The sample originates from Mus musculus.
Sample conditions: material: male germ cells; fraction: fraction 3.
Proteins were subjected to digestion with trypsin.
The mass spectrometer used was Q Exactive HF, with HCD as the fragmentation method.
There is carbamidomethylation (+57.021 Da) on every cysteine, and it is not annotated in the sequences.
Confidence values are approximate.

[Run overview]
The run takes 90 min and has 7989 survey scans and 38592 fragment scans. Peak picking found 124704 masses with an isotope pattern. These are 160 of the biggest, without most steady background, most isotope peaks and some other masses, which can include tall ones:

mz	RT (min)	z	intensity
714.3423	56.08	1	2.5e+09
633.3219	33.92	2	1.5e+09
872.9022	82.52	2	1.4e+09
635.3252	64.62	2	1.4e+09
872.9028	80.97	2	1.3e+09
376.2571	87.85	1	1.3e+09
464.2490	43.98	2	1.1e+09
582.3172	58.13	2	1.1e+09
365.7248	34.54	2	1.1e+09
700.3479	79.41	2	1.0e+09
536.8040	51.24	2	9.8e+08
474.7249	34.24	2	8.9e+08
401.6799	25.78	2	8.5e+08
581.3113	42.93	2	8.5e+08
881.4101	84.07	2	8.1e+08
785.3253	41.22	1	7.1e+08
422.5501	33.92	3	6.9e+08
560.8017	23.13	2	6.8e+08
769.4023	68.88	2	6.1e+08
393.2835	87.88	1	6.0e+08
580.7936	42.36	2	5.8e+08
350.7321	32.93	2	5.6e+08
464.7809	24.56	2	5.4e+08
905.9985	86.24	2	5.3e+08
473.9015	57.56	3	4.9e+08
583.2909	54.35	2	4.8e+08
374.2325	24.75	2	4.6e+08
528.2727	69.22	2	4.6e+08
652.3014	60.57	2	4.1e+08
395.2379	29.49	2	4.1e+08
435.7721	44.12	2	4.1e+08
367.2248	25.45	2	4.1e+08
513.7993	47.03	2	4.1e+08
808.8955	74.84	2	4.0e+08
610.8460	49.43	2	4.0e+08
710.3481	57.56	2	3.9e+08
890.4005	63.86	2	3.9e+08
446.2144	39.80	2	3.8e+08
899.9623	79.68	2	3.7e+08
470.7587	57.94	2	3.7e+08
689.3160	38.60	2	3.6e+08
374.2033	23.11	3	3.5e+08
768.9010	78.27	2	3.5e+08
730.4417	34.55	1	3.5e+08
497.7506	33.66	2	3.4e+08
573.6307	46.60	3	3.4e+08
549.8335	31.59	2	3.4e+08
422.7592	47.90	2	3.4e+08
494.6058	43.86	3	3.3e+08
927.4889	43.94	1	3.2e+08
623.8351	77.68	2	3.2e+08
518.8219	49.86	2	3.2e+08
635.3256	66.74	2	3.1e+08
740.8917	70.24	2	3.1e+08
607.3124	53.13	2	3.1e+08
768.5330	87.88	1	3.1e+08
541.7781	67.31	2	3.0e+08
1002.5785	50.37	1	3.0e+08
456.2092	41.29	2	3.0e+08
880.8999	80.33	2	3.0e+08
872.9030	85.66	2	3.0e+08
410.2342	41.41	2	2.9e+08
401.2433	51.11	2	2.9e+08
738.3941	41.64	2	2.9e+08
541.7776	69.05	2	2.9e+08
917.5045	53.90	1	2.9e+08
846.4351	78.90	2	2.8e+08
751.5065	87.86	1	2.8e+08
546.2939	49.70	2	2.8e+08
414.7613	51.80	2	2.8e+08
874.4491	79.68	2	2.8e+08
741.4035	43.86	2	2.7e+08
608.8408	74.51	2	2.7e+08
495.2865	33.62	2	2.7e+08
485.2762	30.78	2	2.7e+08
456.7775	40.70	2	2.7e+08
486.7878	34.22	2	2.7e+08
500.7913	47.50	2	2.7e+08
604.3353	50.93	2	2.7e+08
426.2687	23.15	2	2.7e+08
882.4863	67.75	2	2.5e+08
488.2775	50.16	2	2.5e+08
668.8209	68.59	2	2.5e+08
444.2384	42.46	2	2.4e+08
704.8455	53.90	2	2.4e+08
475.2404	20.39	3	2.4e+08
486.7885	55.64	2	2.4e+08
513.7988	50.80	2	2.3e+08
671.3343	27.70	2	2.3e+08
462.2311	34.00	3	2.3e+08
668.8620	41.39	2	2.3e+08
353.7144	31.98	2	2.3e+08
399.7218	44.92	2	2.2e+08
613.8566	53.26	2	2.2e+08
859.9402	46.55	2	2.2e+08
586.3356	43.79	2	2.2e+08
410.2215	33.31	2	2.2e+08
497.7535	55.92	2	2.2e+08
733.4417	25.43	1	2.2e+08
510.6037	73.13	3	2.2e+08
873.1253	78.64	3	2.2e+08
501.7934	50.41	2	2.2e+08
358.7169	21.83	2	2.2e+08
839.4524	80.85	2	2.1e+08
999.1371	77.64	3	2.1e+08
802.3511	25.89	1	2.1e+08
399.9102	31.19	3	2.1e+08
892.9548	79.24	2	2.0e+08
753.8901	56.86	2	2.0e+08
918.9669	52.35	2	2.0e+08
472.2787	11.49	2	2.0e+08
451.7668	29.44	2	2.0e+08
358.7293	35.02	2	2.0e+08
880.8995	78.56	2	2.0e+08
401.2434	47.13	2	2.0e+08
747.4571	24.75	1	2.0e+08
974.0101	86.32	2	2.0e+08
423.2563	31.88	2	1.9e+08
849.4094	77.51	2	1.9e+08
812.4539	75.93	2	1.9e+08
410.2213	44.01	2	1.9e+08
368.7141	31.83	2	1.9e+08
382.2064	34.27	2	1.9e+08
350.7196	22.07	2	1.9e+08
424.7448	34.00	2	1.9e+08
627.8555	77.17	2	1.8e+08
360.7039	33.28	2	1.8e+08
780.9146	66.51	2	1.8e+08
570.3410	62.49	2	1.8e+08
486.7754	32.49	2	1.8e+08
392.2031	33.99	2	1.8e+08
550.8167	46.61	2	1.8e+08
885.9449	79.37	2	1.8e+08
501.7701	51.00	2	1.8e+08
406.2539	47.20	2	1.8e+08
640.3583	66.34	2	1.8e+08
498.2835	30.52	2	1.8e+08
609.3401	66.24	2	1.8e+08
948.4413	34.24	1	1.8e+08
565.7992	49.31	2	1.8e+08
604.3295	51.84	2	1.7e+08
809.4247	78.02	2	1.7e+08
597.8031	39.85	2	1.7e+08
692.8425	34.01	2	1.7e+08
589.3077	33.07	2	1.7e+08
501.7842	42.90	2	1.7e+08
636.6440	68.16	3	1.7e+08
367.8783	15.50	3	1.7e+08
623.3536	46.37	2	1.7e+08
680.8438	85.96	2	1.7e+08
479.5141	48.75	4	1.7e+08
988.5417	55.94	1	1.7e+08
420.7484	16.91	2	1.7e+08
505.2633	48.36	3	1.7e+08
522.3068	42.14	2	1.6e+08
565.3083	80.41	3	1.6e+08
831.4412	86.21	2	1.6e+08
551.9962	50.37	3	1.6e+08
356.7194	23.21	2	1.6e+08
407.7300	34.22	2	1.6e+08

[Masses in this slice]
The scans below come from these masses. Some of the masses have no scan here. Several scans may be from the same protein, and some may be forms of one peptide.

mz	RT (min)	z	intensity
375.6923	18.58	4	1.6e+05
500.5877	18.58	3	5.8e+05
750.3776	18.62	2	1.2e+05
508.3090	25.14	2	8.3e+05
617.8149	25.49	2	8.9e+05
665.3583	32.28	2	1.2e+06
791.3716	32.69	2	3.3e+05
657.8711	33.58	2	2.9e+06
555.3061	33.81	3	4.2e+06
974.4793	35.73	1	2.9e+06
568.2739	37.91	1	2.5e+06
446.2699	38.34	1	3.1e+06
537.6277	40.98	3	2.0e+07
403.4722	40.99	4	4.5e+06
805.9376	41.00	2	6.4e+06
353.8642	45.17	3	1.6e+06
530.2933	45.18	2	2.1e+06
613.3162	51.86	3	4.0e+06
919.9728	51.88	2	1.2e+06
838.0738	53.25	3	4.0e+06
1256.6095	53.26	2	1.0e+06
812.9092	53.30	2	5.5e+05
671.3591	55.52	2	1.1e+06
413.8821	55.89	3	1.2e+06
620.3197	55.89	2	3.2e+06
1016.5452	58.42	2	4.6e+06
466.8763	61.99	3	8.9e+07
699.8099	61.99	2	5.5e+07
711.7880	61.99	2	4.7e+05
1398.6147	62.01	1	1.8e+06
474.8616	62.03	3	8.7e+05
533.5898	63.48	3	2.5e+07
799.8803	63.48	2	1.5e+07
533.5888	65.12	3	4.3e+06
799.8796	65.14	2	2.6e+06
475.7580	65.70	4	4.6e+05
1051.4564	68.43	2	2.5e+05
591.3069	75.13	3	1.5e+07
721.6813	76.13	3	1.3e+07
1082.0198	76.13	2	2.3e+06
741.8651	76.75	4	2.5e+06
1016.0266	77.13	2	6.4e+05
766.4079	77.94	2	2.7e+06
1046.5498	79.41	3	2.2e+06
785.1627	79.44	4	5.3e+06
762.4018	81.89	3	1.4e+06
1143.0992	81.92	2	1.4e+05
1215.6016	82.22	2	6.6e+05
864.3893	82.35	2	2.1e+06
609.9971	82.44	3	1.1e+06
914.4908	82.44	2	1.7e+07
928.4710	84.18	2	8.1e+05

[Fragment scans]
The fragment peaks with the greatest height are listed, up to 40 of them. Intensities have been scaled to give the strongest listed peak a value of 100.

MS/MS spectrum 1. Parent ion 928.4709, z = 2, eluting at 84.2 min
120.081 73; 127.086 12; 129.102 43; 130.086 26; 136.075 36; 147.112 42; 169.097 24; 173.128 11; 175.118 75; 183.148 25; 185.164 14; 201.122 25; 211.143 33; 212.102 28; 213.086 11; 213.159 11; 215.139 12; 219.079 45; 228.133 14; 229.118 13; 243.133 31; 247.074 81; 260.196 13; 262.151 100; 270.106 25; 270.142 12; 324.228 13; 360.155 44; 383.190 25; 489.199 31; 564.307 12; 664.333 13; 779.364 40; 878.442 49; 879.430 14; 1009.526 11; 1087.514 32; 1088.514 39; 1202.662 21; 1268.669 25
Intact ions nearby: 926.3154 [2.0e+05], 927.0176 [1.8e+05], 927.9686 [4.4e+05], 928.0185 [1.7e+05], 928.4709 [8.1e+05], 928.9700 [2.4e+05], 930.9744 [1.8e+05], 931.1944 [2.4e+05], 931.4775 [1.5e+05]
Possible sequences:
- DMIEVETQFKDFLLK	0.90
Annotated peaks: imm. F (120.081); y1-H2O (129.102); y1-NH3 (130.086); y1 (147.112); a2 (219.079); b2 (247.074); y2 (260.196); b3 (360.155); b4 (489.199)

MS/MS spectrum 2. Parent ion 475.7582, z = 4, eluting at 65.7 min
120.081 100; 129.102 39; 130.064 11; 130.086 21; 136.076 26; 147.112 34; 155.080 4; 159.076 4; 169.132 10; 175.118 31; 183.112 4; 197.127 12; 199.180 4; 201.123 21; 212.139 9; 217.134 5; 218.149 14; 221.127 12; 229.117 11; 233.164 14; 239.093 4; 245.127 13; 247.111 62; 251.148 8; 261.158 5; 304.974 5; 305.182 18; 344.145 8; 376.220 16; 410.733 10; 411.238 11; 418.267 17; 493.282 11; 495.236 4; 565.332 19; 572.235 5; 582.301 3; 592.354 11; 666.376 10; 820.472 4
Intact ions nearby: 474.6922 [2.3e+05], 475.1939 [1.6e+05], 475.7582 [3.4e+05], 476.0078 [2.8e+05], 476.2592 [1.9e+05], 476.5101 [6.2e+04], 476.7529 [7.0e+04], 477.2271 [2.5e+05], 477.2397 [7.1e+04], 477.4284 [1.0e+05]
Possible sequences:
- KNLHVIDLDDATFLSAK	0.99
Annotated peaks: imm. F (120.081); y1-H2O (129.102); y1-NH3 (130.086); y1 (147.112); internal-SA (159.076); y2-NH3 (201.123); y2 (218.149); internal-ID (229.117); internal-FL-CO (233.164); internal-LH (251.148); internal-FL (261.158); y3 (305.182); internal-DLD (344.145); b7^2 (410.733); y4 (418.267); b4 (493.282); y5 (565.332); b10^2 (582.301); b5 (592.354); y6 (666.376); b7 (820.472)

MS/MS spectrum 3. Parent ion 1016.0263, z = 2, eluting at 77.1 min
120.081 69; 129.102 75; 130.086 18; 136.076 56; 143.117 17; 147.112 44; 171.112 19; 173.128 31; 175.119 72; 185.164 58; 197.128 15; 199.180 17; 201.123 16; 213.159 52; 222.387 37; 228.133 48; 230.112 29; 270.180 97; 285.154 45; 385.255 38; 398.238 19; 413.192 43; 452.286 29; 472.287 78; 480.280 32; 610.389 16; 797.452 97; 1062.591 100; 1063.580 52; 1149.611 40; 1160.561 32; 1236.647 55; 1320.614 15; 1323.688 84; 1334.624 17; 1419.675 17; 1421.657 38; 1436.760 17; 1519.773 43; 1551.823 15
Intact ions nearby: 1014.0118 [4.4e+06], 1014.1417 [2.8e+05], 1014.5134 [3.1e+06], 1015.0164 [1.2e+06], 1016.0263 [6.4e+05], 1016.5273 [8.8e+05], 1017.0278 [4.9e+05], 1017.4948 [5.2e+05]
Possible sequences:
- LVGLNLSSSPVS[Phospho]PVESPLR	0.95
Annotated peaks: internal-GL-CO (143.117); internal-GL (171.112); internal-LS-CO (173.128); y1 (175.119); a2 (185.164); internal-PV (197.128); internal-LS (201.123); b2 (213.159); internal-LN (228.133); b3 (270.180); internal-GLN (285.154); y3 (385.255); internal-GLNL (398.238); y4 (472.287); b5-NH3 (480.280); b6 (610.389); y7 (797.452); y10-H3PO4 (1062.591); y11-H3PO4 (1149.611); y10 (1160.561); y12-H3PO4 (1236.647); y13-H3PO4 (1323.688); y12 (1334.624); y13 (1421.657); y14-H3PO4 (1436.760)

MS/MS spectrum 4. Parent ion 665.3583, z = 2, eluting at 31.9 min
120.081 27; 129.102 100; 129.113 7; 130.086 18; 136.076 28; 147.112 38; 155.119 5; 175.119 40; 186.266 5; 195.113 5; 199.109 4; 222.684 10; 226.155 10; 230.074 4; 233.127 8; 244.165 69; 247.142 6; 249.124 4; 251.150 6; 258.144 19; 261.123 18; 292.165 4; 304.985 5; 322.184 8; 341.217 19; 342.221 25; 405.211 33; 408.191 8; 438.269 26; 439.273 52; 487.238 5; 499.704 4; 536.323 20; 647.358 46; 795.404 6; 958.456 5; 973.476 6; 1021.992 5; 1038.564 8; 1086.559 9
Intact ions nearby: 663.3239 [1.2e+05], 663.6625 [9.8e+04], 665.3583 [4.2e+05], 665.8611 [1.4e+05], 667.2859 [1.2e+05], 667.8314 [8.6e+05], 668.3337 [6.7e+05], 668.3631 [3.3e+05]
Possible sequences:
- KYASSAN[Deamidated]LHLPK	0.50
Annotated peaks: y1-H2O (129.102); y1-NH3 (130.086); imm. Y (136.076); y1 (147.112); y2-H2O (226.155); y2 (244.165); b2 (292.165); b9^2 (487.238); b9 (973.476); y10 (1038.564); b10 (1086.559)

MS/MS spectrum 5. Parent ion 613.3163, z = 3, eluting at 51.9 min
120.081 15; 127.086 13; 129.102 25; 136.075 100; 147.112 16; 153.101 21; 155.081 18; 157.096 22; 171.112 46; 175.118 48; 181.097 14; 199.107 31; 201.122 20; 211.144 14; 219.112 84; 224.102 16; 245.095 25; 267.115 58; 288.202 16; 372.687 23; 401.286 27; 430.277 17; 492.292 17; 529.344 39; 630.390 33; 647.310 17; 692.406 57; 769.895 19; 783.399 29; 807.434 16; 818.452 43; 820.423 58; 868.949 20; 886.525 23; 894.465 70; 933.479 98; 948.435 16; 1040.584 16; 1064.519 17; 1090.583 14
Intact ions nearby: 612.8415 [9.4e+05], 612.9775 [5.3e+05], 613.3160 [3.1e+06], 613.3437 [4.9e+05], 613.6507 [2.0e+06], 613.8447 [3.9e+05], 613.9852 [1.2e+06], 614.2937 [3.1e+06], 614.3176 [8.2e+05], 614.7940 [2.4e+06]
Possible sequences:
- TPTYREPVSDYQILR	0.99
Annotated peaks: imm. Y (136.075); a2 (171.112); y1 (175.118); b2-H2O (181.097); b2 (199.107); y2 (288.202); y3 (401.286); y4 (529.344); internal-PTYRE (647.310); y5 (692.406); y12^2 (769.895); y6 (807.434); y13^2 (820.423); y14^2 (868.949); y7 (894.465); y9 (1090.583)

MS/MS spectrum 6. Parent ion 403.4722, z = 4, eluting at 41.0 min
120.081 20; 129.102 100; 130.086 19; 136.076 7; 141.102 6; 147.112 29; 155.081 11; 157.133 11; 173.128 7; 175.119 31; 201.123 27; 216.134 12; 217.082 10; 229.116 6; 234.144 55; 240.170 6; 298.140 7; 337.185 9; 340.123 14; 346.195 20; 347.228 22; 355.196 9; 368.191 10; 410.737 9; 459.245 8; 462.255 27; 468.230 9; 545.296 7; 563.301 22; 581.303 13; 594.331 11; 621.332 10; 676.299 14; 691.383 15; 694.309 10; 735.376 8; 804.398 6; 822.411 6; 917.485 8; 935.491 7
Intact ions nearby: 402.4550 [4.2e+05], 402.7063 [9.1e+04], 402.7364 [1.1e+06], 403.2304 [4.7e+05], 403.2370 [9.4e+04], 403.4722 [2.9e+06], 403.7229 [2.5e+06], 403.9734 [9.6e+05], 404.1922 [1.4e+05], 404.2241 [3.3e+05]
Possible sequences:
- IKSDHPGISITDLSK	0.98
Annotated peaks: y1-H2O (129.102); y1-NH3 (130.086); y1 (147.112); y2-H2O (216.134); y2 (234.144); internal-SDH (340.123); y3 (347.228); internal-PGIS (355.196); b7^2 (368.191); b9-H2O^2 (459.245); y4 (462.255); y5-H2O (545.296); y5 (563.301); b5 (581.303); b7 (735.376); b9-H2O (917.485); b9 (935.491)

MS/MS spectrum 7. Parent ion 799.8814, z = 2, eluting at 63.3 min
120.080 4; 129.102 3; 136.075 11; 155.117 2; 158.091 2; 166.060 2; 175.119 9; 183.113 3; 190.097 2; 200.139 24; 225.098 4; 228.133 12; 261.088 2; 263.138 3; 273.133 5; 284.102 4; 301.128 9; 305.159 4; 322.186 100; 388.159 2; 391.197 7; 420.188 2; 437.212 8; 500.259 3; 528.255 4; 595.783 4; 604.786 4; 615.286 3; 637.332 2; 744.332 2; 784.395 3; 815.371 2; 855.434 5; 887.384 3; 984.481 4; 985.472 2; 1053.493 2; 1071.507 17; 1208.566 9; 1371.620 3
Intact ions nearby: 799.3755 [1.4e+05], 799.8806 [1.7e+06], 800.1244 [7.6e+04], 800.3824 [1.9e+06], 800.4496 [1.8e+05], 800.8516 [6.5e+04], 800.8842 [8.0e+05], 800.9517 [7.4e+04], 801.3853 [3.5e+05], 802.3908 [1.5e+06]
Possible sequences:
- NLYHSEAFSIN[Deamidated]FR	0.99
Annotated peaks: imm. F (120.080); imm. Y (136.075); y1-NH3 (158.091); y1 (175.119); a2 (200.139); internal-HS (225.098); b2 (228.133); internal-YH-CO (273.133); internal-YH (301.128); y2-NH3 (305.159); y2 (322.186); internal-YHS (388.159); b3 (391.197); y3-NH3 (420.188); y3 (437.212); a4 (500.259); b4 (528.255); y10-H2O^2 (595.783); y10^2 (604.786); b5 (615.286); y5 (637.332); b6 (744.332); y6 (784.395); b7 (815.371); y7 (855.434); y8 (984.481); y9-H2O (1053.493); y9 (1071.507); y10 (1208.566); y11 (1371.620)

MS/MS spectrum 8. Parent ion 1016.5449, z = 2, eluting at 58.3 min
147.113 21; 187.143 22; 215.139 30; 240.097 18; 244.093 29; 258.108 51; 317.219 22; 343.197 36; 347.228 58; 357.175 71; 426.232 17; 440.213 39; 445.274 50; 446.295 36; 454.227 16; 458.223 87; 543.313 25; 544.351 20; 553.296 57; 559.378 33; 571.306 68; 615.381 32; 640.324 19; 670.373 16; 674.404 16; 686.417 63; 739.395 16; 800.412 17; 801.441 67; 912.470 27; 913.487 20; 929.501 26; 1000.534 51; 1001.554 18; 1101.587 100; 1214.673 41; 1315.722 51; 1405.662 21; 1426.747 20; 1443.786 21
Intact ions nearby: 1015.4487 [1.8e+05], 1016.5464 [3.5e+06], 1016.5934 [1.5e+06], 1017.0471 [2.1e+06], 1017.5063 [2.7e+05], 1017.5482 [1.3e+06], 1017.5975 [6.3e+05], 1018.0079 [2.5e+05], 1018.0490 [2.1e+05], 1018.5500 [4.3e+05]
Possible sequences:
- TSSVTLQTITAQN[Deamidated]AAVQAVK	0.99
Annotated peaks: y1 (147.113); internal-TL-CO (187.143); internal-TL (215.139); internal-QN[Deamidated] (244.093); b3-H2O (258.108); y3 (317.219); internal-TLQ (343.197); b4-H2O (357.175); y4 (445.274); b5-H2O (458.223); y5 (544.351); b6-H2O (571.306); y6 (615.381); y7 (686.417); b8-H2O (800.412); y8 (801.441); y9-NH3 (912.470); b9-H2O (913.487); y9 (929.501); y10 (1000.534); y11 (1101.587); y12 (1214.673); y13 (1315.722); y14-NH3 (1426.747); y14 (1443.786)

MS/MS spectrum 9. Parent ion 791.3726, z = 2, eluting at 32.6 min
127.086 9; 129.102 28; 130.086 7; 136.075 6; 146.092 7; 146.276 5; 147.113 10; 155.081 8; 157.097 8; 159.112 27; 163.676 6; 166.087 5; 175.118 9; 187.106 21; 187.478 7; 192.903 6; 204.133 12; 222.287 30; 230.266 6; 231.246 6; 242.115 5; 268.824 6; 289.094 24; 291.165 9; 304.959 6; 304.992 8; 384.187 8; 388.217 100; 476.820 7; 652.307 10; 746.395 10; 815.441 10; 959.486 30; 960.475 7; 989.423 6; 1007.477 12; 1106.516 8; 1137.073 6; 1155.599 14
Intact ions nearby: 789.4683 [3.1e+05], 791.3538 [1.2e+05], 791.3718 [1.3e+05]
Possible sequences:
- SVQCVCTSSALPSGK at M+1	0.99
Annotated peaks: y1-H2O (129.102); y1-NH3 (130.086); y1 (147.113); a2 (159.112); b2 (187.106); y2 (204.133); internal-PSG (242.115); internal-QC (289.094); y3 (291.165); y4 (388.217); y8 (746.395); y10 (1007.477)

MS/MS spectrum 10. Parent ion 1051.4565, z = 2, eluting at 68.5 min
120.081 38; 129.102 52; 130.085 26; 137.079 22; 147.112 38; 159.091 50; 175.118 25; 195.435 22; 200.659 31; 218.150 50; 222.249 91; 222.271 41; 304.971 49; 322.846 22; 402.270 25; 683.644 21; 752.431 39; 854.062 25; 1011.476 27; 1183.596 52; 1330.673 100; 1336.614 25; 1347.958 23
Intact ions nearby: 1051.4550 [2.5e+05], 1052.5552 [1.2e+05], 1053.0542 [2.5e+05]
Possible sequences: no peptide assigned

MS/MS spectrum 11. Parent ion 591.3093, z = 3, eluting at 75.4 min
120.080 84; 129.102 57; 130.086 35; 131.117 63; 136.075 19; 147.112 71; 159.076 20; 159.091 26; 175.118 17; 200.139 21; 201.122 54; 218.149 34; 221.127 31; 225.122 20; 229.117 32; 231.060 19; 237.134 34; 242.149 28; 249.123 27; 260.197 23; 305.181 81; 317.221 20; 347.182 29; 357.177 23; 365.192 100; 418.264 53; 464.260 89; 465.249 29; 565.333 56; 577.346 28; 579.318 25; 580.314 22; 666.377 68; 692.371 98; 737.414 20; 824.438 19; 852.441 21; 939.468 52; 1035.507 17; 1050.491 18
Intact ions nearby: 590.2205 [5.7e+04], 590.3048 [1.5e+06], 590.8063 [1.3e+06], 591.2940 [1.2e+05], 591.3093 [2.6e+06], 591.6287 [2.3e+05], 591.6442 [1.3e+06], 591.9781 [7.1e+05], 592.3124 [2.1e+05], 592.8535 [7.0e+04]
Against scan 2, the neutral mass is about 128.10 Da lighter. Shared peaks include scan 2's y1, y2, y3, y4, y5 and y6. Shifted by that mass: scan 2's b4 to 365.192 (b3 here), b5 to 464.260 (b4 here), b7 to 692.371 (b6 here).
Possible sequences:
- NLHVIDLDDATFLSAK	0.99
Annotated peaks: imm. F (120.080); y1-H2O (129.102); y1-NH3 (130.086); y1 (147.112); internal-SA (159.076); a2 (200.139); y2-NH3 (201.122); y2 (218.149); internal-TF-CO (221.127); internal-ID (229.117); internal-DD (231.060); internal-HV (237.134); internal-TF (249.123); y3 (305.181); b3-H2O (347.182); b3 (365.192); y4 (418.264); b4 (464.260); y5 (565.333); b5 (577.346); y6 (666.377); b6 (692.371); y7 (737.414); y8 (852.441); b9 (1035.507)

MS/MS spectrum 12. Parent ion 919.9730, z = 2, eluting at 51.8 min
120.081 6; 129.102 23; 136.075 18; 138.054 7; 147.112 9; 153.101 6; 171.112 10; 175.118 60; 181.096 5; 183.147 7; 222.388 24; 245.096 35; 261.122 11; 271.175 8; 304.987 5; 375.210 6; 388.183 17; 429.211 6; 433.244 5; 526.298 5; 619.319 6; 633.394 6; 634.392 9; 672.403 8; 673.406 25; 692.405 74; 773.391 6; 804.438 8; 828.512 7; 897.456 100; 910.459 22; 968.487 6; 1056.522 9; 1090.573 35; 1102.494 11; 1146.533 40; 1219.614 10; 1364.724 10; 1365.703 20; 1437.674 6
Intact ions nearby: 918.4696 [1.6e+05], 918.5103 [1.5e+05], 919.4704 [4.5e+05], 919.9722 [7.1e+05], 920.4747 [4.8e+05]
Possible sequences:
- TPTYREPVSDYQILR at M+1	0.90
Annotated peaks: imm. Y (136.075); a2 (171.112); y1 (175.118); b2-H2O (181.096); y2-NH3 (271.175); b5 (619.319); y5 (692.405); prec-H2O^2 (910.459); y9 (1090.573); b10 (1146.533); y10 (1219.614); b12 (1437.674)

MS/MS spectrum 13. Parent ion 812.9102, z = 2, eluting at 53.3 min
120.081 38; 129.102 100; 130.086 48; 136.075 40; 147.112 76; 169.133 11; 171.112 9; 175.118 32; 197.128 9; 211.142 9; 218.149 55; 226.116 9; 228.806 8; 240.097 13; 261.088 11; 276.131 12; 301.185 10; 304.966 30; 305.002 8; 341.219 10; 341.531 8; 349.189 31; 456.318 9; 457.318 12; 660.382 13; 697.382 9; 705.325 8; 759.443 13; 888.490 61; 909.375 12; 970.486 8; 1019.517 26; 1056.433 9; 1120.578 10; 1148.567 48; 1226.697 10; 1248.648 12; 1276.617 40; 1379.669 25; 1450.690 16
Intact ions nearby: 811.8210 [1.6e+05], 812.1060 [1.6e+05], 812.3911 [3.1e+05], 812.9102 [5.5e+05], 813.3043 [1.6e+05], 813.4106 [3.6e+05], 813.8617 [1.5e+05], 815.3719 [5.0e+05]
Possible sequences:
- RLLYNVEMEQMAK	0.99
Annotated peaks: y1-H2O (129.102); y1-NH3 (130.086); imm. Y (136.075); y1 (147.112); y2 (218.149); internal-EM (261.088); y3 (349.189); b5 (660.382); b6 (759.443); b7 (888.490); b8 (1019.517); a9 (1120.578); b9 (1148.567); b10 (1276.617); y12-H2O (1450.690)

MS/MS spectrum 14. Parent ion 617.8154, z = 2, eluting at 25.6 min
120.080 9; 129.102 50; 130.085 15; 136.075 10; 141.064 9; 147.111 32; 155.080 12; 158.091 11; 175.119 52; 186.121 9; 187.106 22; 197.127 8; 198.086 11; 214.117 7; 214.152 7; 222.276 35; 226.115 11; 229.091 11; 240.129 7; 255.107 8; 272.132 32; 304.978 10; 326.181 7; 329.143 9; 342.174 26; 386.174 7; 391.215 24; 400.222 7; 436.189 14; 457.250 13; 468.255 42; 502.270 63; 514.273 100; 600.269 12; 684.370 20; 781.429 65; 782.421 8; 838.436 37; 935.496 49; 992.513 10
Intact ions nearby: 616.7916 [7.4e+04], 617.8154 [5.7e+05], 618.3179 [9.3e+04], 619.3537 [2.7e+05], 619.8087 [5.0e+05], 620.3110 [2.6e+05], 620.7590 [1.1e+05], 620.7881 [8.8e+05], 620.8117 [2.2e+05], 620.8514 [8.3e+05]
Possible sequences:
- GGAGGPGPGIGGPAGR	0.99
Annotated peaks: internal-GP (155.080); a3 (158.091); y1 (175.119); internal-GPA (226.115); y9^2 (391.215); y4 (400.222); b7-H2O (436.189); y5 (457.250); y11^2 (468.255); y6 (514.273); y8 (684.370); y9 (781.429); y10 (838.436); y11 (935.496); y12 (992.513)

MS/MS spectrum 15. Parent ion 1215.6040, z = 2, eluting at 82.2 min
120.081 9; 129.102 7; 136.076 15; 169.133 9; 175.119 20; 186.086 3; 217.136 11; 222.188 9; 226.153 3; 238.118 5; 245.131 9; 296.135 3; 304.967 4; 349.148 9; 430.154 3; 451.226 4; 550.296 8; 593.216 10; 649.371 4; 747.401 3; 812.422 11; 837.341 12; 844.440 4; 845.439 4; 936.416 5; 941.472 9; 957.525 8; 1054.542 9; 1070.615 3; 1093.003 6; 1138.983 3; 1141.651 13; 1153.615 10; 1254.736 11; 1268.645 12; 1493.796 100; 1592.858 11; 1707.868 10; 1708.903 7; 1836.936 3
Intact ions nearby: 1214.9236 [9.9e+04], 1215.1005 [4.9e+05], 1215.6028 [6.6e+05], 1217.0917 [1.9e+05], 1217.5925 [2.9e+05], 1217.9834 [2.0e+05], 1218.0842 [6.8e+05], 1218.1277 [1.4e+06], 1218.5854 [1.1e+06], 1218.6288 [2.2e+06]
Possible sequences:
- LMYGQEDVPKDVLEYVVFER at M+1	0.99
Annotated peaks: imm. F (120.081); imm. Y (136.076); y1 (175.119); internal-GQ (186.086); a2 (217.136); internal-PK (226.153); b2 (245.131); internal-YGQ (349.148); internal-GQED (430.154); y3 (451.226); y4 (550.296); y5 (649.371); y12^2 (747.401); y6 (812.422); b7 (837.341); y14-H2O^2 (845.439); b8 (936.416); y7 (941.472); y8 (1054.542); y9 (1153.615); y10 (1268.645); y12 (1493.796); y13 (1592.858); y14 (1707.868); y15 (1836.936)

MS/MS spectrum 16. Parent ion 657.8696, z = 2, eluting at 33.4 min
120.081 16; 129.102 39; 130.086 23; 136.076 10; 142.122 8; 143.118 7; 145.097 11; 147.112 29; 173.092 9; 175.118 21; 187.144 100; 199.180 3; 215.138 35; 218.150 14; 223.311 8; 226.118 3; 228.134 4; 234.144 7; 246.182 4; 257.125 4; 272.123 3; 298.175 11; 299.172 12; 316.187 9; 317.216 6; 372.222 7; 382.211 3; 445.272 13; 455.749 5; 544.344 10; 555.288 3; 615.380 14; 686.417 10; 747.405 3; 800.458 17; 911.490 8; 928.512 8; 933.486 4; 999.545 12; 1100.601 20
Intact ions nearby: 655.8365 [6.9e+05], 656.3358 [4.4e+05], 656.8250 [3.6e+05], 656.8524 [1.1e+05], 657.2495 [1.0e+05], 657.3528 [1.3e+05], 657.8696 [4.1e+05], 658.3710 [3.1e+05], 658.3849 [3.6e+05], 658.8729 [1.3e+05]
Relative to scan 8, this peptide measures about 717.35 Da lighter. Recurring here: that scan's y1, y3, y4, y5, y6 and y7.
Possible sequences:
- TITAQNAAVQAVK	0.99
Annotated peaks: y1-H2O (129.102); y1-NH3 (130.086); internal-TA-CO (145.097); y1 (147.112); internal-TA (173.092); a2 (187.144); b2 (215.138); internal-VQ (228.134); y2 (246.182); internal-NAA (257.125); b3-H2O (298.175); internal-AVQ (299.172); b3 (316.187); y3 (317.216); y4 (445.272); y5 (544.344); y6 (615.380); y7 (686.417); y8 (800.458); y9-NH3 (911.490); y9 (928.512); y10 (999.545); y11 (1100.601)

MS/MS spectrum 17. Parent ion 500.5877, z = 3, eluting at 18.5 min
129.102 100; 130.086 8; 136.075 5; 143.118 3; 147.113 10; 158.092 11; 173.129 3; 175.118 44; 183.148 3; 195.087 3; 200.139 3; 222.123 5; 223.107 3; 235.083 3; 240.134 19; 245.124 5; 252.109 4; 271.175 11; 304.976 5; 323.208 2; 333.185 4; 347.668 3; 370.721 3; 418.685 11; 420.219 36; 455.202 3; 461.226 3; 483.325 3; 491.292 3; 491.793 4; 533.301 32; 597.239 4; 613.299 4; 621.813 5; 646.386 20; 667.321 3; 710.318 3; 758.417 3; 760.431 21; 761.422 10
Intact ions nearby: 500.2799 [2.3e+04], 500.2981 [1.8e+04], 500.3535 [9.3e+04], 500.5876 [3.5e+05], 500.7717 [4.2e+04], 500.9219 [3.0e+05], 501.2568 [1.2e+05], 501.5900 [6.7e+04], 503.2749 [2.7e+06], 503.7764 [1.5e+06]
Possible sequences:
- EKGSSNHNLLSASR	0.99
Annotated peaks: y1-NH3 (158.092); y1 (175.118); b2-H2O (240.134); y2-NH3 (245.124); internal-NH (252.109); y3 (333.185); b8-H2O^2 (418.685); y4 (420.219); y5 (533.301); y12-NH3^2 (613.299); y12^2 (621.813); y6 (646.386); y7 (760.431)

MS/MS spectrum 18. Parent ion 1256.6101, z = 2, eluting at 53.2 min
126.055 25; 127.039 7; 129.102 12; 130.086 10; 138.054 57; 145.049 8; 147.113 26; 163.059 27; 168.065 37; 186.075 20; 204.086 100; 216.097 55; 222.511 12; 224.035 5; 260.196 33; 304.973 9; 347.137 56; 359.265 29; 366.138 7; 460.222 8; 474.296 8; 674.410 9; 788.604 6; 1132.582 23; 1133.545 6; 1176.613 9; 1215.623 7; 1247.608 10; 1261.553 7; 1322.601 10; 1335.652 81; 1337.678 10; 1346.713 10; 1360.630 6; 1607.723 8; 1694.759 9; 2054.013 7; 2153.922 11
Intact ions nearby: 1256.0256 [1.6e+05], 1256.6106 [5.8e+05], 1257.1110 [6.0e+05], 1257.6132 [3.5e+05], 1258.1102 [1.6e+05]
Possible sequences:
- TNMLSSSTASADRPSSTGSSLDVLK	0.90
Annotated peaks: y1-H2O (129.102); y1-NH3 (130.086); y1 (147.113); b2 (216.097); y2 (260.196); b3 (347.137); y3 (359.265); b4 (460.222); y4 (474.296); y6 (674.410); prec-H2O^2 (1247.608); b13 (1322.601); y13 (1346.713); b17 (1694.759)

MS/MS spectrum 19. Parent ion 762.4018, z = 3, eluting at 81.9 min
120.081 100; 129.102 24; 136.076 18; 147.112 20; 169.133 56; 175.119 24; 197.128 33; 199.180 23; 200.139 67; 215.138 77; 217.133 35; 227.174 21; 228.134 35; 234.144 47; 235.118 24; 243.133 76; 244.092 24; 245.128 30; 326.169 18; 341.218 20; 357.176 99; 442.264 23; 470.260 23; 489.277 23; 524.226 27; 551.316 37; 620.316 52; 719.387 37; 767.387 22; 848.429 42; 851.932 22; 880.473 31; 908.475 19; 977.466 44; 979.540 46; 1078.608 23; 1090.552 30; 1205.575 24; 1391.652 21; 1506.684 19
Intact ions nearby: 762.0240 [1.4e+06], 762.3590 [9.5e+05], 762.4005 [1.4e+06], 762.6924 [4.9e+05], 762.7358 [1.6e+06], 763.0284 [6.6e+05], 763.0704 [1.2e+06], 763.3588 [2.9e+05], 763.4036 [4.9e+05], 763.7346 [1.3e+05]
Possible sequences:
- LENILLDSN[Deamidated]GHVVLTDFGLSK	0.90
Annotated peaks: imm. F (120.081); y1-H2O (129.102); y1 (147.112); internal-IL-CO (199.180); internal-NI-CO (200.139); a2 (215.138); internal-IL (227.174); internal-NI (228.134); y2 (234.144); b2 (243.133); internal-EN (244.092); internal-NIL (341.218); b3 (357.176); a4 (442.264); b4 (470.260); y5 (551.316); y7 (767.387); y16^2 (851.932); y8 (880.473); y17^2 (908.475); y9 (979.540); y10 (1078.608)

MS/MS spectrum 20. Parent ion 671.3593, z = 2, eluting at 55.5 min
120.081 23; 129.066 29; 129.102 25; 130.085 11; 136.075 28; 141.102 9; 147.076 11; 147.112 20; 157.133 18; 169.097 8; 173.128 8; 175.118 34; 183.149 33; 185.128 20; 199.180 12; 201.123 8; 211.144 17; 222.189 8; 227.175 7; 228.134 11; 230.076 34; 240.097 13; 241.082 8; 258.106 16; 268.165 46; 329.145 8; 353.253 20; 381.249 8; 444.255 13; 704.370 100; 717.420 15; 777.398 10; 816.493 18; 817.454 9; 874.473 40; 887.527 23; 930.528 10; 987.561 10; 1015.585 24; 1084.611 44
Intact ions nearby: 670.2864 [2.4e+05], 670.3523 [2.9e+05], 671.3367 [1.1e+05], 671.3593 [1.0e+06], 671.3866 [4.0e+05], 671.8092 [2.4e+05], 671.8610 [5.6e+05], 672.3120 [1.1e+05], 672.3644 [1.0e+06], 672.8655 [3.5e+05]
Possible sequences:
- EQPLGLPYPATR	0.99
Annotated peaks: imm. Y (136.075); y1 (175.118); b2-H2O (240.097); b2-NH3 (241.082); b2 (258.106); internal-PLG (268.165); internal-PLGL (381.249); y4 (444.255); y6 (704.370); y7 (817.454); y8 (874.473); y9 (987.561); y10 (1084.611)

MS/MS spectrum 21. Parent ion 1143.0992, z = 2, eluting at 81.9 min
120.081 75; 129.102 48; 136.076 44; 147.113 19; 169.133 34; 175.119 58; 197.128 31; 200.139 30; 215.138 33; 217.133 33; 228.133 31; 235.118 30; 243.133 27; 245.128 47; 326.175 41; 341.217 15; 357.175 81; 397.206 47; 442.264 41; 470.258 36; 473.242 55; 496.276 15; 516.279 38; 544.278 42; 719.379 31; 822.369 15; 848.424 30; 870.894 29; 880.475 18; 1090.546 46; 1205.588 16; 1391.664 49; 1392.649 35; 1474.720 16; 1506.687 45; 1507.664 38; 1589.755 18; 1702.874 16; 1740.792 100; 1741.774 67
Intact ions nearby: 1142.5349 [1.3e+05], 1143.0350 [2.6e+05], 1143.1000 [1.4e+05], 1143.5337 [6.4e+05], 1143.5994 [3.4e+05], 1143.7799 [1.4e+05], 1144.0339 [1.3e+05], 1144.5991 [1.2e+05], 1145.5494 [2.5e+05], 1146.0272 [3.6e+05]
Possible sequences:
- LENILLDSN[Deamidated]GHVVLTDFGLSK	0.25
Annotated peaks: imm. F (120.081); y1-H2O (129.102); y1 (147.113); a2 (215.138); b2 (243.133); internal-NIL (341.217); b3 (357.175); a4 (442.264); b4 (470.258); y8 (880.475); y14 (1474.720); y15 (1589.755); y16 (1702.874)

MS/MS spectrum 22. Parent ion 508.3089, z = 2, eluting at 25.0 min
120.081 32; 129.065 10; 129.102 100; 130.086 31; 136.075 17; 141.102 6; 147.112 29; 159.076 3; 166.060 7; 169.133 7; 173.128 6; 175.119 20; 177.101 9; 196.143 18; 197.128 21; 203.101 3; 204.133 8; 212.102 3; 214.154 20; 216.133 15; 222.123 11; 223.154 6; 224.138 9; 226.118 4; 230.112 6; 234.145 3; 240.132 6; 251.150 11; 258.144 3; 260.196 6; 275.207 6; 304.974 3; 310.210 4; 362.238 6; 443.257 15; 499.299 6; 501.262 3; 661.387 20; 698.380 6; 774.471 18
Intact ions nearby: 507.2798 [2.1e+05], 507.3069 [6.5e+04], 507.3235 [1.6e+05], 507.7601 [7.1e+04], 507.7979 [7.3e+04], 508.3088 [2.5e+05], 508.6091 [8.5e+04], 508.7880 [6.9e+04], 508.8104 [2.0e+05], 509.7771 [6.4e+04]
Possible sequences:
- QIIGEISKK	0.99
Annotated peaks: y1-H2O (129.102); y1-NH3 (130.086); y1 (147.112); a2 (214.154); b2-H2O (224.138); y2 (275.207); y3 (362.238); y6 (661.387); y7 (774.471)

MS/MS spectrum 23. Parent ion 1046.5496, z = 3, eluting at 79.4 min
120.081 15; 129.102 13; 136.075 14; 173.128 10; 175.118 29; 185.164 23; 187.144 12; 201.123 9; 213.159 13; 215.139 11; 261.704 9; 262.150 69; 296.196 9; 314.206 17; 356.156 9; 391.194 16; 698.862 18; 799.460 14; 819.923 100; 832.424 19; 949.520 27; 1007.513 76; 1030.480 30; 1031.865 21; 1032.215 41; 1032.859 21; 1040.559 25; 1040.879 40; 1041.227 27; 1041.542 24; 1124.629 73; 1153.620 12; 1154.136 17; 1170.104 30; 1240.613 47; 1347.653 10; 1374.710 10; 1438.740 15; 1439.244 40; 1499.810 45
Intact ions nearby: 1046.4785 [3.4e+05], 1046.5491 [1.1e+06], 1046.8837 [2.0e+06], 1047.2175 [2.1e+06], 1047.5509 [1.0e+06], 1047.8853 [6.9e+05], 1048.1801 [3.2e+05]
Possible sequences:
- VLTLSERPLDFLDLERPLPTPQSEESR	0.90
Annotated peaks: imm. F (120.081); internal-LS-CO (173.128); y1 (175.118); a2 (185.164); internal-LT-CO (187.144); internal-LS (201.123); b2 (213.159); internal-LT (215.139); y2 (262.150); b3-H2O (296.196); b3 (314.206); y3 (391.194); y12^2 (698.862); b7 (799.460); y14^2 (819.923); b16^2 (949.520); y17^2 (1007.513); y9 (1030.480); prec-H2O^3 (1040.559); prec-NH3^3 (1040.879); b10 (1124.629); y20^2 (1170.104); y11 (1240.613); y23-NH3^2 (1347.653); b25^2 (1438.740); b25^2 isotope (1439.244); b13 (1499.810)

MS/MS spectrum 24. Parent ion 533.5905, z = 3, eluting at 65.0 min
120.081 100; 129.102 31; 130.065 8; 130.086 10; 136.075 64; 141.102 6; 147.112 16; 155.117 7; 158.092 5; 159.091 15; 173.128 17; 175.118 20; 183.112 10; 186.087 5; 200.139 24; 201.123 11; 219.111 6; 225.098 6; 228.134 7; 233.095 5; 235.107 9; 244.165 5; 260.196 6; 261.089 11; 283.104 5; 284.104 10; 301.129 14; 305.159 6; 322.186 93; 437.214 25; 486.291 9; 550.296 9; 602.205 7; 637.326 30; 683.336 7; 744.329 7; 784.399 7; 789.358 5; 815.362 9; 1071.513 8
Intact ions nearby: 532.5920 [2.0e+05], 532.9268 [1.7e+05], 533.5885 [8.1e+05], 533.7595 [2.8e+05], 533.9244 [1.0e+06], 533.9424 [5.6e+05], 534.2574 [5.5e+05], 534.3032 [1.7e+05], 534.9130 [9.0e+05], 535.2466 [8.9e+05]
The same neutral mass as scan 7, at another charge, but 2 min later. The peaks in common include scan 7's b6, b7, y1, y2, y3, y5, y6 and y9.
Possible sequences:
- NLYHSEAFSIN[Deamidated]FR	0.99
Annotated peaks: imm. F (120.081); imm. Y (136.075); y1-NH3 (158.092); internal-SI-CO (173.128); y1 (175.118); internal-SI-H2O (183.112); a2 (200.139); internal-SI (201.123); y3^2 (219.111); internal-HS (225.098); b2 (228.134); internal-FS (235.107); internal-YH (301.129); y2-NH3 (305.159); y2 (322.186); y3 (437.214); y4 (550.296); y5 (637.326); b6 (744.329); y6 (784.399); b7 (815.362); y9 (1071.513)

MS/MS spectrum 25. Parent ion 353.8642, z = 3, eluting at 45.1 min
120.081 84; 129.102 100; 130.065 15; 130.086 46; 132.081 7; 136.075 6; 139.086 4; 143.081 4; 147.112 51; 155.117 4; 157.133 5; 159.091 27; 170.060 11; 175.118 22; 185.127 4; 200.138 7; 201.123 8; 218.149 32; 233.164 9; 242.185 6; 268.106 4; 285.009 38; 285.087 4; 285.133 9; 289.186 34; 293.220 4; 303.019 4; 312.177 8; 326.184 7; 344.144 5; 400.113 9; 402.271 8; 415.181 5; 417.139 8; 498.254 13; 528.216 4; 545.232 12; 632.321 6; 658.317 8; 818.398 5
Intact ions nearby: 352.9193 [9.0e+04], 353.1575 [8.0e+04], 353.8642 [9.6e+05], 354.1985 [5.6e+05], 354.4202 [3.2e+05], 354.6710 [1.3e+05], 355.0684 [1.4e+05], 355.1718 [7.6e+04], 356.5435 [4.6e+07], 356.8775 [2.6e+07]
Possible sequences:
- IKWDDLAAK	0.99
Annotated peaks: y1-H2O (129.102); y1-NH3 (130.086); y1 (147.112); imm. W (159.091); y2-H2O (200.138); y2-NH3 (201.123); y2 (218.149); b2 (242.185); y3 (289.186); internal-DDL (344.144); y4 (402.271); internal-DDLA (415.181); internal-WDD (417.139); internal-KWDD (545.232); y6 (632.321); b5 (658.317); y7 (818.398)

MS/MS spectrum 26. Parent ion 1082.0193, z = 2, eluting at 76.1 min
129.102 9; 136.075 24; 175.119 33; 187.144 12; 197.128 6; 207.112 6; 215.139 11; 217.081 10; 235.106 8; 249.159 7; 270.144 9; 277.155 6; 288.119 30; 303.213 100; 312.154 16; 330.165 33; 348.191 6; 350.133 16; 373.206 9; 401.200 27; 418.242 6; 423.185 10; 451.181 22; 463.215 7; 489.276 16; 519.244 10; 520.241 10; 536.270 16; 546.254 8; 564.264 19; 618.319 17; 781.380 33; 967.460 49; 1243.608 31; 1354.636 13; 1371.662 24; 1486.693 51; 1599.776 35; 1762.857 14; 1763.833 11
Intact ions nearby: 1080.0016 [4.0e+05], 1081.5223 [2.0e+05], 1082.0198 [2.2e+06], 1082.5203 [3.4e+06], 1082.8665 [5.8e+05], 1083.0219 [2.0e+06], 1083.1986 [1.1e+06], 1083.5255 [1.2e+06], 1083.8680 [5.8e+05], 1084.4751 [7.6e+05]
Possible sequences:
- ITDAYLDQYLWYEADKR	0.99
Annotated peaks: imm. Y (136.075); y1 (175.119); a2 (187.144); b2-H2O (197.128); internal-AY-CO (207.112); b2 (215.139); internal-TD (217.081); internal-AY (235.106); internal-YL-CO (249.159); internal-YL (277.155); internal-TDA (288.119); y2 (303.213); b3-H2O (312.154); b3 (330.165); internal-AYL (348.191); internal-DAY (350.133); a4 (373.206); b4 (401.200); y3 (418.242); internal-TDAY (451.181); internal-DAYL (463.215); y4 (489.276); internal-YLDQ (520.241); a5 (536.270); b5-H2O (546.254); b5 (564.264); y5 (618.319); y6 (781.380); y7 (967.460); y9 (1243.608); y10-NH3 (1354.636); y10 (1371.662); y11 (1486.693); y12 (1599.776)

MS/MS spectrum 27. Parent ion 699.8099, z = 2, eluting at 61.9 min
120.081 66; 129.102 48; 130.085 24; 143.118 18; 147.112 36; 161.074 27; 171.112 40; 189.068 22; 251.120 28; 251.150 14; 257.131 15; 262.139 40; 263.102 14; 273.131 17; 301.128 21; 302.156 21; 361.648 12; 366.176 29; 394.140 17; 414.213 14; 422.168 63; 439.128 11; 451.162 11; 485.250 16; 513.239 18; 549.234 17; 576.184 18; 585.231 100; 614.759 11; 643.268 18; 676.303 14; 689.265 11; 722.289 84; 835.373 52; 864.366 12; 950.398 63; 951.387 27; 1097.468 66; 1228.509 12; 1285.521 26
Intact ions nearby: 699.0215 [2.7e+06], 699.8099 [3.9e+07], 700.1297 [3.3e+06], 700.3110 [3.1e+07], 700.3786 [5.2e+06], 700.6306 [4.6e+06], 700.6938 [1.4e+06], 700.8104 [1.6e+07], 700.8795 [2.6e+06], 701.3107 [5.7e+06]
Possible sequences:
- LGMFDLHYCDK	0.99
Annotated peaks: imm. F (120.081); y1-H2O (129.102); y1-NH3 (130.085); a2 (143.118); y1 (147.112); internal-GM-CO (161.074); b2 (171.112); internal-GM (189.068); internal-LH (251.150); y2 (262.139); internal-FD (263.102); internal-HY-CO (273.131); internal-HY (301.128); b3 (302.156); y5^2 (361.648); internal-DLH (366.176); internal-MFD (394.140); internal-LHY (414.213); y3 (422.168); internal-YCD (439.128); internal-GMFD (451.162); y8^2 (549.234); internal-HYCD (576.184); y4 (585.231); y9^2 (614.759); y10^2 (643.268); y5 (722.289); y6 (835.373); y7 (950.398); y8 (1097.468); y9 (1228.509); y10 (1285.521)

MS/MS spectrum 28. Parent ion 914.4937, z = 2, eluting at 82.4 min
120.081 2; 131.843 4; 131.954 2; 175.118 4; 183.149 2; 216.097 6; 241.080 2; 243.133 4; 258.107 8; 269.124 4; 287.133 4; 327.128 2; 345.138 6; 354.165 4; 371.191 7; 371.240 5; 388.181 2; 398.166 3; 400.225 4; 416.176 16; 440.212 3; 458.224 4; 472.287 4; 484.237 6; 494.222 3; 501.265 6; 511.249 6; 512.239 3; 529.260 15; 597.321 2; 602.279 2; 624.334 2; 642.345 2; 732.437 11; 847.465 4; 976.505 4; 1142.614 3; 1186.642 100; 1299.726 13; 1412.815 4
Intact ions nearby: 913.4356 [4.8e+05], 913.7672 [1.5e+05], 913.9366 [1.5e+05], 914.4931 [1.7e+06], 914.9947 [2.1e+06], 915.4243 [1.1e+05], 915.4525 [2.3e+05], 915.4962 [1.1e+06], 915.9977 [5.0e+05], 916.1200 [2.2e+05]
Possible sequences:
- ASQELIPIEDFITPVR	0.99
Annotated peaks: imm. F (120.081); y1 (175.118); internal-SQ (216.097); internal-EL (243.133); internal-QE (258.107); b3-H2O (269.124); b3 (287.133); internal-SQE-H2O (327.128); internal-SQE (345.138); internal-QEL (371.191); y3 (371.240); a4 (388.181); b4-H2O (398.166); b4 (416.176); internal-SQEL (458.224); y4 (472.287); a5 (501.265); b5-H2O (511.249); b5-NH3 (512.239); b5 (529.260); internal-PIEDF (602.279); b6-H2O (624.334); b6 (642.345); y6 (732.437); y7 (847.465); y8 (976.505); y10 (1186.642); y11 (1299.726); y12 (1412.815)

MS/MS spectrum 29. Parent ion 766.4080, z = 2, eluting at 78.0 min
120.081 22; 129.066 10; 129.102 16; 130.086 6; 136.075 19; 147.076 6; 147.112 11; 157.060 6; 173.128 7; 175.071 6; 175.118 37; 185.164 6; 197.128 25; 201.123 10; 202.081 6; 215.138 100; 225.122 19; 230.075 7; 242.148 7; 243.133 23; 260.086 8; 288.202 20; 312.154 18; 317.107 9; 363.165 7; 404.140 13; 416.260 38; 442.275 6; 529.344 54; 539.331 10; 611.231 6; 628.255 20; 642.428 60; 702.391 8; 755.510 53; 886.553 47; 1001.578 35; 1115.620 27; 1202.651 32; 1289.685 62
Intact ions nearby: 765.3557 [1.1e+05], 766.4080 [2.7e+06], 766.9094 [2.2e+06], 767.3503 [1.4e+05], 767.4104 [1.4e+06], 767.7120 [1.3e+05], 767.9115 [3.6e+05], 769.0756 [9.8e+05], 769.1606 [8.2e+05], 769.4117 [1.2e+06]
Possible sequences:
- ELSSNDMLLLQLR	0.99
Annotated peaks: internal-SS-CO (147.076); internal-SS-H2O (157.060); internal-LS-CO (173.128); internal-SS (175.071); y1 (175.118); internal-LS (201.123); internal-SN (202.081); a2 (215.138); b2-H2O (225.122); internal-ND (230.075); internal-LQ (242.148); b2 (243.133); y2 (288.202); b3-H2O (312.154); internal-SND (317.107); internal-SSND (404.140); y3 (416.260); y4 (529.344); b6-H2O (628.255); y5 (642.428); y6 (755.510); y7 (886.553); y8 (1001.578); y9 (1115.620); y10 (1202.651); y11 (1289.685)

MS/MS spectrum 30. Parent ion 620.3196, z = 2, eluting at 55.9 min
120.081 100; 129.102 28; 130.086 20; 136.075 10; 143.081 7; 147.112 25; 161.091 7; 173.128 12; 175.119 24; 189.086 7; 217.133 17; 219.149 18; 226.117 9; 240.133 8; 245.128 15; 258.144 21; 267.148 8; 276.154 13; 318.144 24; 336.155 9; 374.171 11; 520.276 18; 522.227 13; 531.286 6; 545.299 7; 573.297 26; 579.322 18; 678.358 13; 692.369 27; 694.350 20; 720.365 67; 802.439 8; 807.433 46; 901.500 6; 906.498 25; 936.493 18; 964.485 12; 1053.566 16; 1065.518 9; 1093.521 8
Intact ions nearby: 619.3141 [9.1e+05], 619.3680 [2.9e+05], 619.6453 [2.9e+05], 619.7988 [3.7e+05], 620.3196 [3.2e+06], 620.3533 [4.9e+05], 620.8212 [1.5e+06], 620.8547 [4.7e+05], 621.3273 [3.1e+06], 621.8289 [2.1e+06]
Possible sequences:
- RDTSLFPFEK	0.90
Annotated peaks: imm. F (120.081); y1-H2O (129.102); y1-NH3 (130.086); y1 (147.112); internal-TS-CO (161.091); internal-TS (189.086); internal-FP-CO (217.133); internal-FP (245.128); y2-H2O (258.144); y2 (276.154); internal-PFE (374.171); y4 (520.276); a5 (545.299); b5 (573.297); a6 (692.369); b6 (720.365); a8 (936.493); b8 (964.485); y9-H2O (1065.518); b9 (1093.521)

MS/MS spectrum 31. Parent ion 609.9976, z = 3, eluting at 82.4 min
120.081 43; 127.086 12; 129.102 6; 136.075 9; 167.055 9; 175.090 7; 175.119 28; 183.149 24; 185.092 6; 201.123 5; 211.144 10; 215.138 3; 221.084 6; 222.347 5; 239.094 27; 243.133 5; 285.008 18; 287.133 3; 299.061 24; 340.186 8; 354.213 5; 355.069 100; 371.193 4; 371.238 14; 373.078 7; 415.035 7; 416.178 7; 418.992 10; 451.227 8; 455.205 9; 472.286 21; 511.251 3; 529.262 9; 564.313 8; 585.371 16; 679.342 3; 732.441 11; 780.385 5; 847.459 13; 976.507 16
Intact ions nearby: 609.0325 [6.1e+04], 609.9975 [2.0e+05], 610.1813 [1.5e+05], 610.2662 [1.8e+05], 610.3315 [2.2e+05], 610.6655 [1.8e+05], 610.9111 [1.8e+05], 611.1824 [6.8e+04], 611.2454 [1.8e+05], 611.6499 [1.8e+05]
Same neutral mass as scan 28, in a different charge state and at about the same time. Shared peaks include that scan's b4, b5, y1, y3, y4, y6, y7 and y8.
Possible sequences:
- ASQELIPIEDFITPVR	0.99
Annotated peaks: imm. F (120.081); y1 (175.119); b3 (287.133); internal-PIE (340.186); y3-NH3 (354.213); internal-QEL (371.193); y3 (371.238); b4 (416.178); y4 (472.286); b5-H2O (511.251); b5 (529.262); y5 (585.371); y6 (732.441); y7 (847.459); y8 (976.507)

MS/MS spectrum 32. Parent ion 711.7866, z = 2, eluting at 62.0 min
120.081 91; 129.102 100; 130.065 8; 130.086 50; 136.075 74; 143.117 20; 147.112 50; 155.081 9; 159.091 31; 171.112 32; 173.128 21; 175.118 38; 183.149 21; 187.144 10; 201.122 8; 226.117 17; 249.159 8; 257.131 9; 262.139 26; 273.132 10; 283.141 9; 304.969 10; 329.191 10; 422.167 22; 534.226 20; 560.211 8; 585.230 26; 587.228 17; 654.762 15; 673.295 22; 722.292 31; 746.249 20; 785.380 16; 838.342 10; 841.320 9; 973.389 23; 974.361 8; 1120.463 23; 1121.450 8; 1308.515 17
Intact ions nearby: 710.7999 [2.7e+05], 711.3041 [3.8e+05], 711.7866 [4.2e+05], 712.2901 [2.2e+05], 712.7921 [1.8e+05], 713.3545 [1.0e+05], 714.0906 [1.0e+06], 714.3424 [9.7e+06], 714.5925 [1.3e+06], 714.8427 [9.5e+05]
Against scan 27, this peptide measures about 23.95 Da heavier. The peaks in common include scan 27's b2, y1, y2, y3, y4 and y5. Shifted by that mass: that scan's y7 to 974.361.
Possible sequences:
- LGMFDLHYCDK + an aluminium ion in place of three protons (+23.958 Da) (site open)	0.90
Annotated peaks: imm. F (120.081); y1-H2O (129.102); y1-NH3 (130.086); imm. Y (136.075); a2 (143.117); y1 (147.112); b2 (171.112); y2 (262.139); y3 (422.167); y4 (585.230); y5 (722.292); b7 (838.342); y7 (974.361)

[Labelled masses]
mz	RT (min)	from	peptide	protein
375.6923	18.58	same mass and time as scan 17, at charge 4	EKGSSNHNLLSASR	Cog7
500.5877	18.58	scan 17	EKGSSNHNLLSASR	Cog7
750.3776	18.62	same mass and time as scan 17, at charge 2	EKGSSNHNLLSASR	Cog7
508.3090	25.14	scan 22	QIIGEISKK	Isy1
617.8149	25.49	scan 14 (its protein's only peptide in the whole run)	GGAGGPGPGIGGPAGR	Cnot11 (rests on one peptide)
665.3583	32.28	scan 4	KYASSAN[Deamidated]LHLPK (uncertain)	SERPINA1 of Bos taurus, a contaminant, if the peptide is right
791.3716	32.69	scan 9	SVQCVCTSSALPSGK at M+1	Ncor1
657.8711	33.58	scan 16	TITAQNAAVQAVK	Immt
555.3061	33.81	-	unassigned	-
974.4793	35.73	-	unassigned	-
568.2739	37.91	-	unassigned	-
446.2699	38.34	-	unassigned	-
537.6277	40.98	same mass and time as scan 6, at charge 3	IKSDHPGISITDLSK	Ssrp1
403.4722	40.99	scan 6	IKSDHPGISITDLSK	Ssrp1
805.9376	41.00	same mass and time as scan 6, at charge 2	IKSDHPGISITDLSK	Ssrp1
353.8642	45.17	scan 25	IKWDDLAAK	Rps6ka5
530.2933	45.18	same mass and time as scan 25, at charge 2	IKWDDLAAK	Rps6ka5
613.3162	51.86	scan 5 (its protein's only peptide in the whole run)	TPTYREPVSDYQILR	Taf8 (rests on one peptide)
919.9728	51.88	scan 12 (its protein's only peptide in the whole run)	TPTYREPVSDYQILR at M+1	Taf8 (rests on one peptide)
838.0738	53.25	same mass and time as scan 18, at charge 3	TNMLSSSTASADRPSSTGSSLDVLK	Spice1
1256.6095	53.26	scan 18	TNMLSSSTASADRPSSTGSSLDVLK	Spice1
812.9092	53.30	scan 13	RLLYNVEMEQMAK	Arfgef2
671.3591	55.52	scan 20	EQPLGLPYPATR	Ncor1
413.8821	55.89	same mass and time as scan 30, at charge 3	RDTSLFPFEK	Mrpl40
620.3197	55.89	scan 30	RDTSLFPFEK	Mrpl40
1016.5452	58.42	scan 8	TSSVTLQTITAQN[Deamidated]AAVQAVK	Immt
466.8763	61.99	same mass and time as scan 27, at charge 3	LGMFDLHYCDK	SERPINA1 of Bos taurus, a contaminant
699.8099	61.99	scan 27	LGMFDLHYCDK	SERPINA1 of Bos taurus, a contaminant
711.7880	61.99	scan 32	LGMFDLHYCDK and an aluminium ion in place of three protons (+23.958 Da), position not fixed by the fragments	SERPINA1 of Bos taurus, a contaminant
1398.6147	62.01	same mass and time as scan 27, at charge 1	LGMFDLHYCDK	SERPINA1 of Bos taurus, a contaminant
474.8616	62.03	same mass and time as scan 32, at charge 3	LGMFDLHYCDK + an aluminium ion in place of three protons (+23.958 Da) (site open)	SERPINA1 of Bos taurus, a contaminant
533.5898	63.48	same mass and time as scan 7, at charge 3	NLYHSEAFSIN[Deamidated]FR	SERPINA1 of Bos taurus, a contaminant
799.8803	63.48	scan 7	NLYHSEAFSIN[Deamidated]FR	SERPINA1 of Bos taurus, a contaminant
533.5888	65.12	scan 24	NLYHSEAFSIN[Deamidated]FR	SERPINA1 of Bos taurus, a contaminant
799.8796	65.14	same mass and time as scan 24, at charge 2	NLYHSEAFSIN[Deamidated]FR	SERPINA1 of Bos taurus, a contaminant
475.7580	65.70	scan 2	KNLHVIDLDDATFLSAK	Arl14ep
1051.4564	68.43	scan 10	unassigned	-
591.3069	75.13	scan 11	NLHVIDLDDATFLSAK	Arl14ep
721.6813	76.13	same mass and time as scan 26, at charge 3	ITDAYLDQYLWYEADKR	Prpf8
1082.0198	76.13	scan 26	ITDAYLDQYLWYEADKR	Prpf8
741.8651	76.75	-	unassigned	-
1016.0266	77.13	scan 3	LVGLNLSSSPVS[Phospho]PVESPLR	Spice1
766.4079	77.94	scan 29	ELSSNDMLLLQLR	Arl14ep
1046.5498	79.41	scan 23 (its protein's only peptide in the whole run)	VLTLSERPLDFLDLERPLPTPQSEESR	Mff (rests on one peptide)
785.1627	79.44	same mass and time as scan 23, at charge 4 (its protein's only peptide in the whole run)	VLTLSERPLDFLDLERPLPTPQSEESR	Mff (rests on one peptide)
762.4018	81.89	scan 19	LENILLDSN[Deamidated]GHVVLTDFGLSK	Rps6ka5
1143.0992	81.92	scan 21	LENILLDSN[Deamidated]GHVVLTDFGLSK (only a guess)	Rps6ka5, if the peptide is right
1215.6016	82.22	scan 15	LMYGQEDVPKDVLEYVVFER at M+1	Mrpl45
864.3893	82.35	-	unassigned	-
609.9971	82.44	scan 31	ASQELIPIEDFITPVR	Mrpl40
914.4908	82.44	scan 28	ASQELIPIEDFITPVR	Mrpl40
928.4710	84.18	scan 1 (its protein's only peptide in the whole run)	DMIEVETQFKDFLLK	Erap1 (rests on one peptide)

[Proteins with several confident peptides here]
- Scans 2, 11 and 29: 3 peptides of ARL14 effector protein (Arl14ep, Q8BIX3). These scans cover residues 32-44 and 87-103 of its 276 residues.
- Scans 3 and 18: 2 peptides of Spindle and centriole-associated protein 1 (Spice1, Q8C804). These scans cover residues 313-337 and 758-776 of its 860 residues.
- Scans 7, 24, 27 and 32: 2 peptides of Alpha-1-antiproteinase (SERPINA1, P34955, Bos taurus), a common contaminant. These scans cover residues 158-170 and 246-256 of its 416 residues. Scan 4 may belong here too.
- Scans 8 and 16: 2 peptides of MICOS complex subunit Mic60 (Immt, Q8CAQ8). These scans cover residues 230-249 of its 757 residues.
- Scans 9 and 20: 2 peptides of Nuclear receptor corepressor 1 (Ncor1, Q60974). These scans cover residues 1645-1656 and 1893-1907 of its 2453 residues.
- Scans 19 and 25: 2 peptides of Ribosomal protein S6 kinase alpha-5 (Rps6ka5, Q8C050). These scans cover residues 179-199 and 320-328 of its 863 residues. Scan 21 may belong here too.
- Scans 28, 30 and 31: 2 peptides of Large ribosomal subunit protein mL40 (Mrpl40, Q9Z2Q5). These scans cover residues 78-93 and 164-173 of its 206 residues.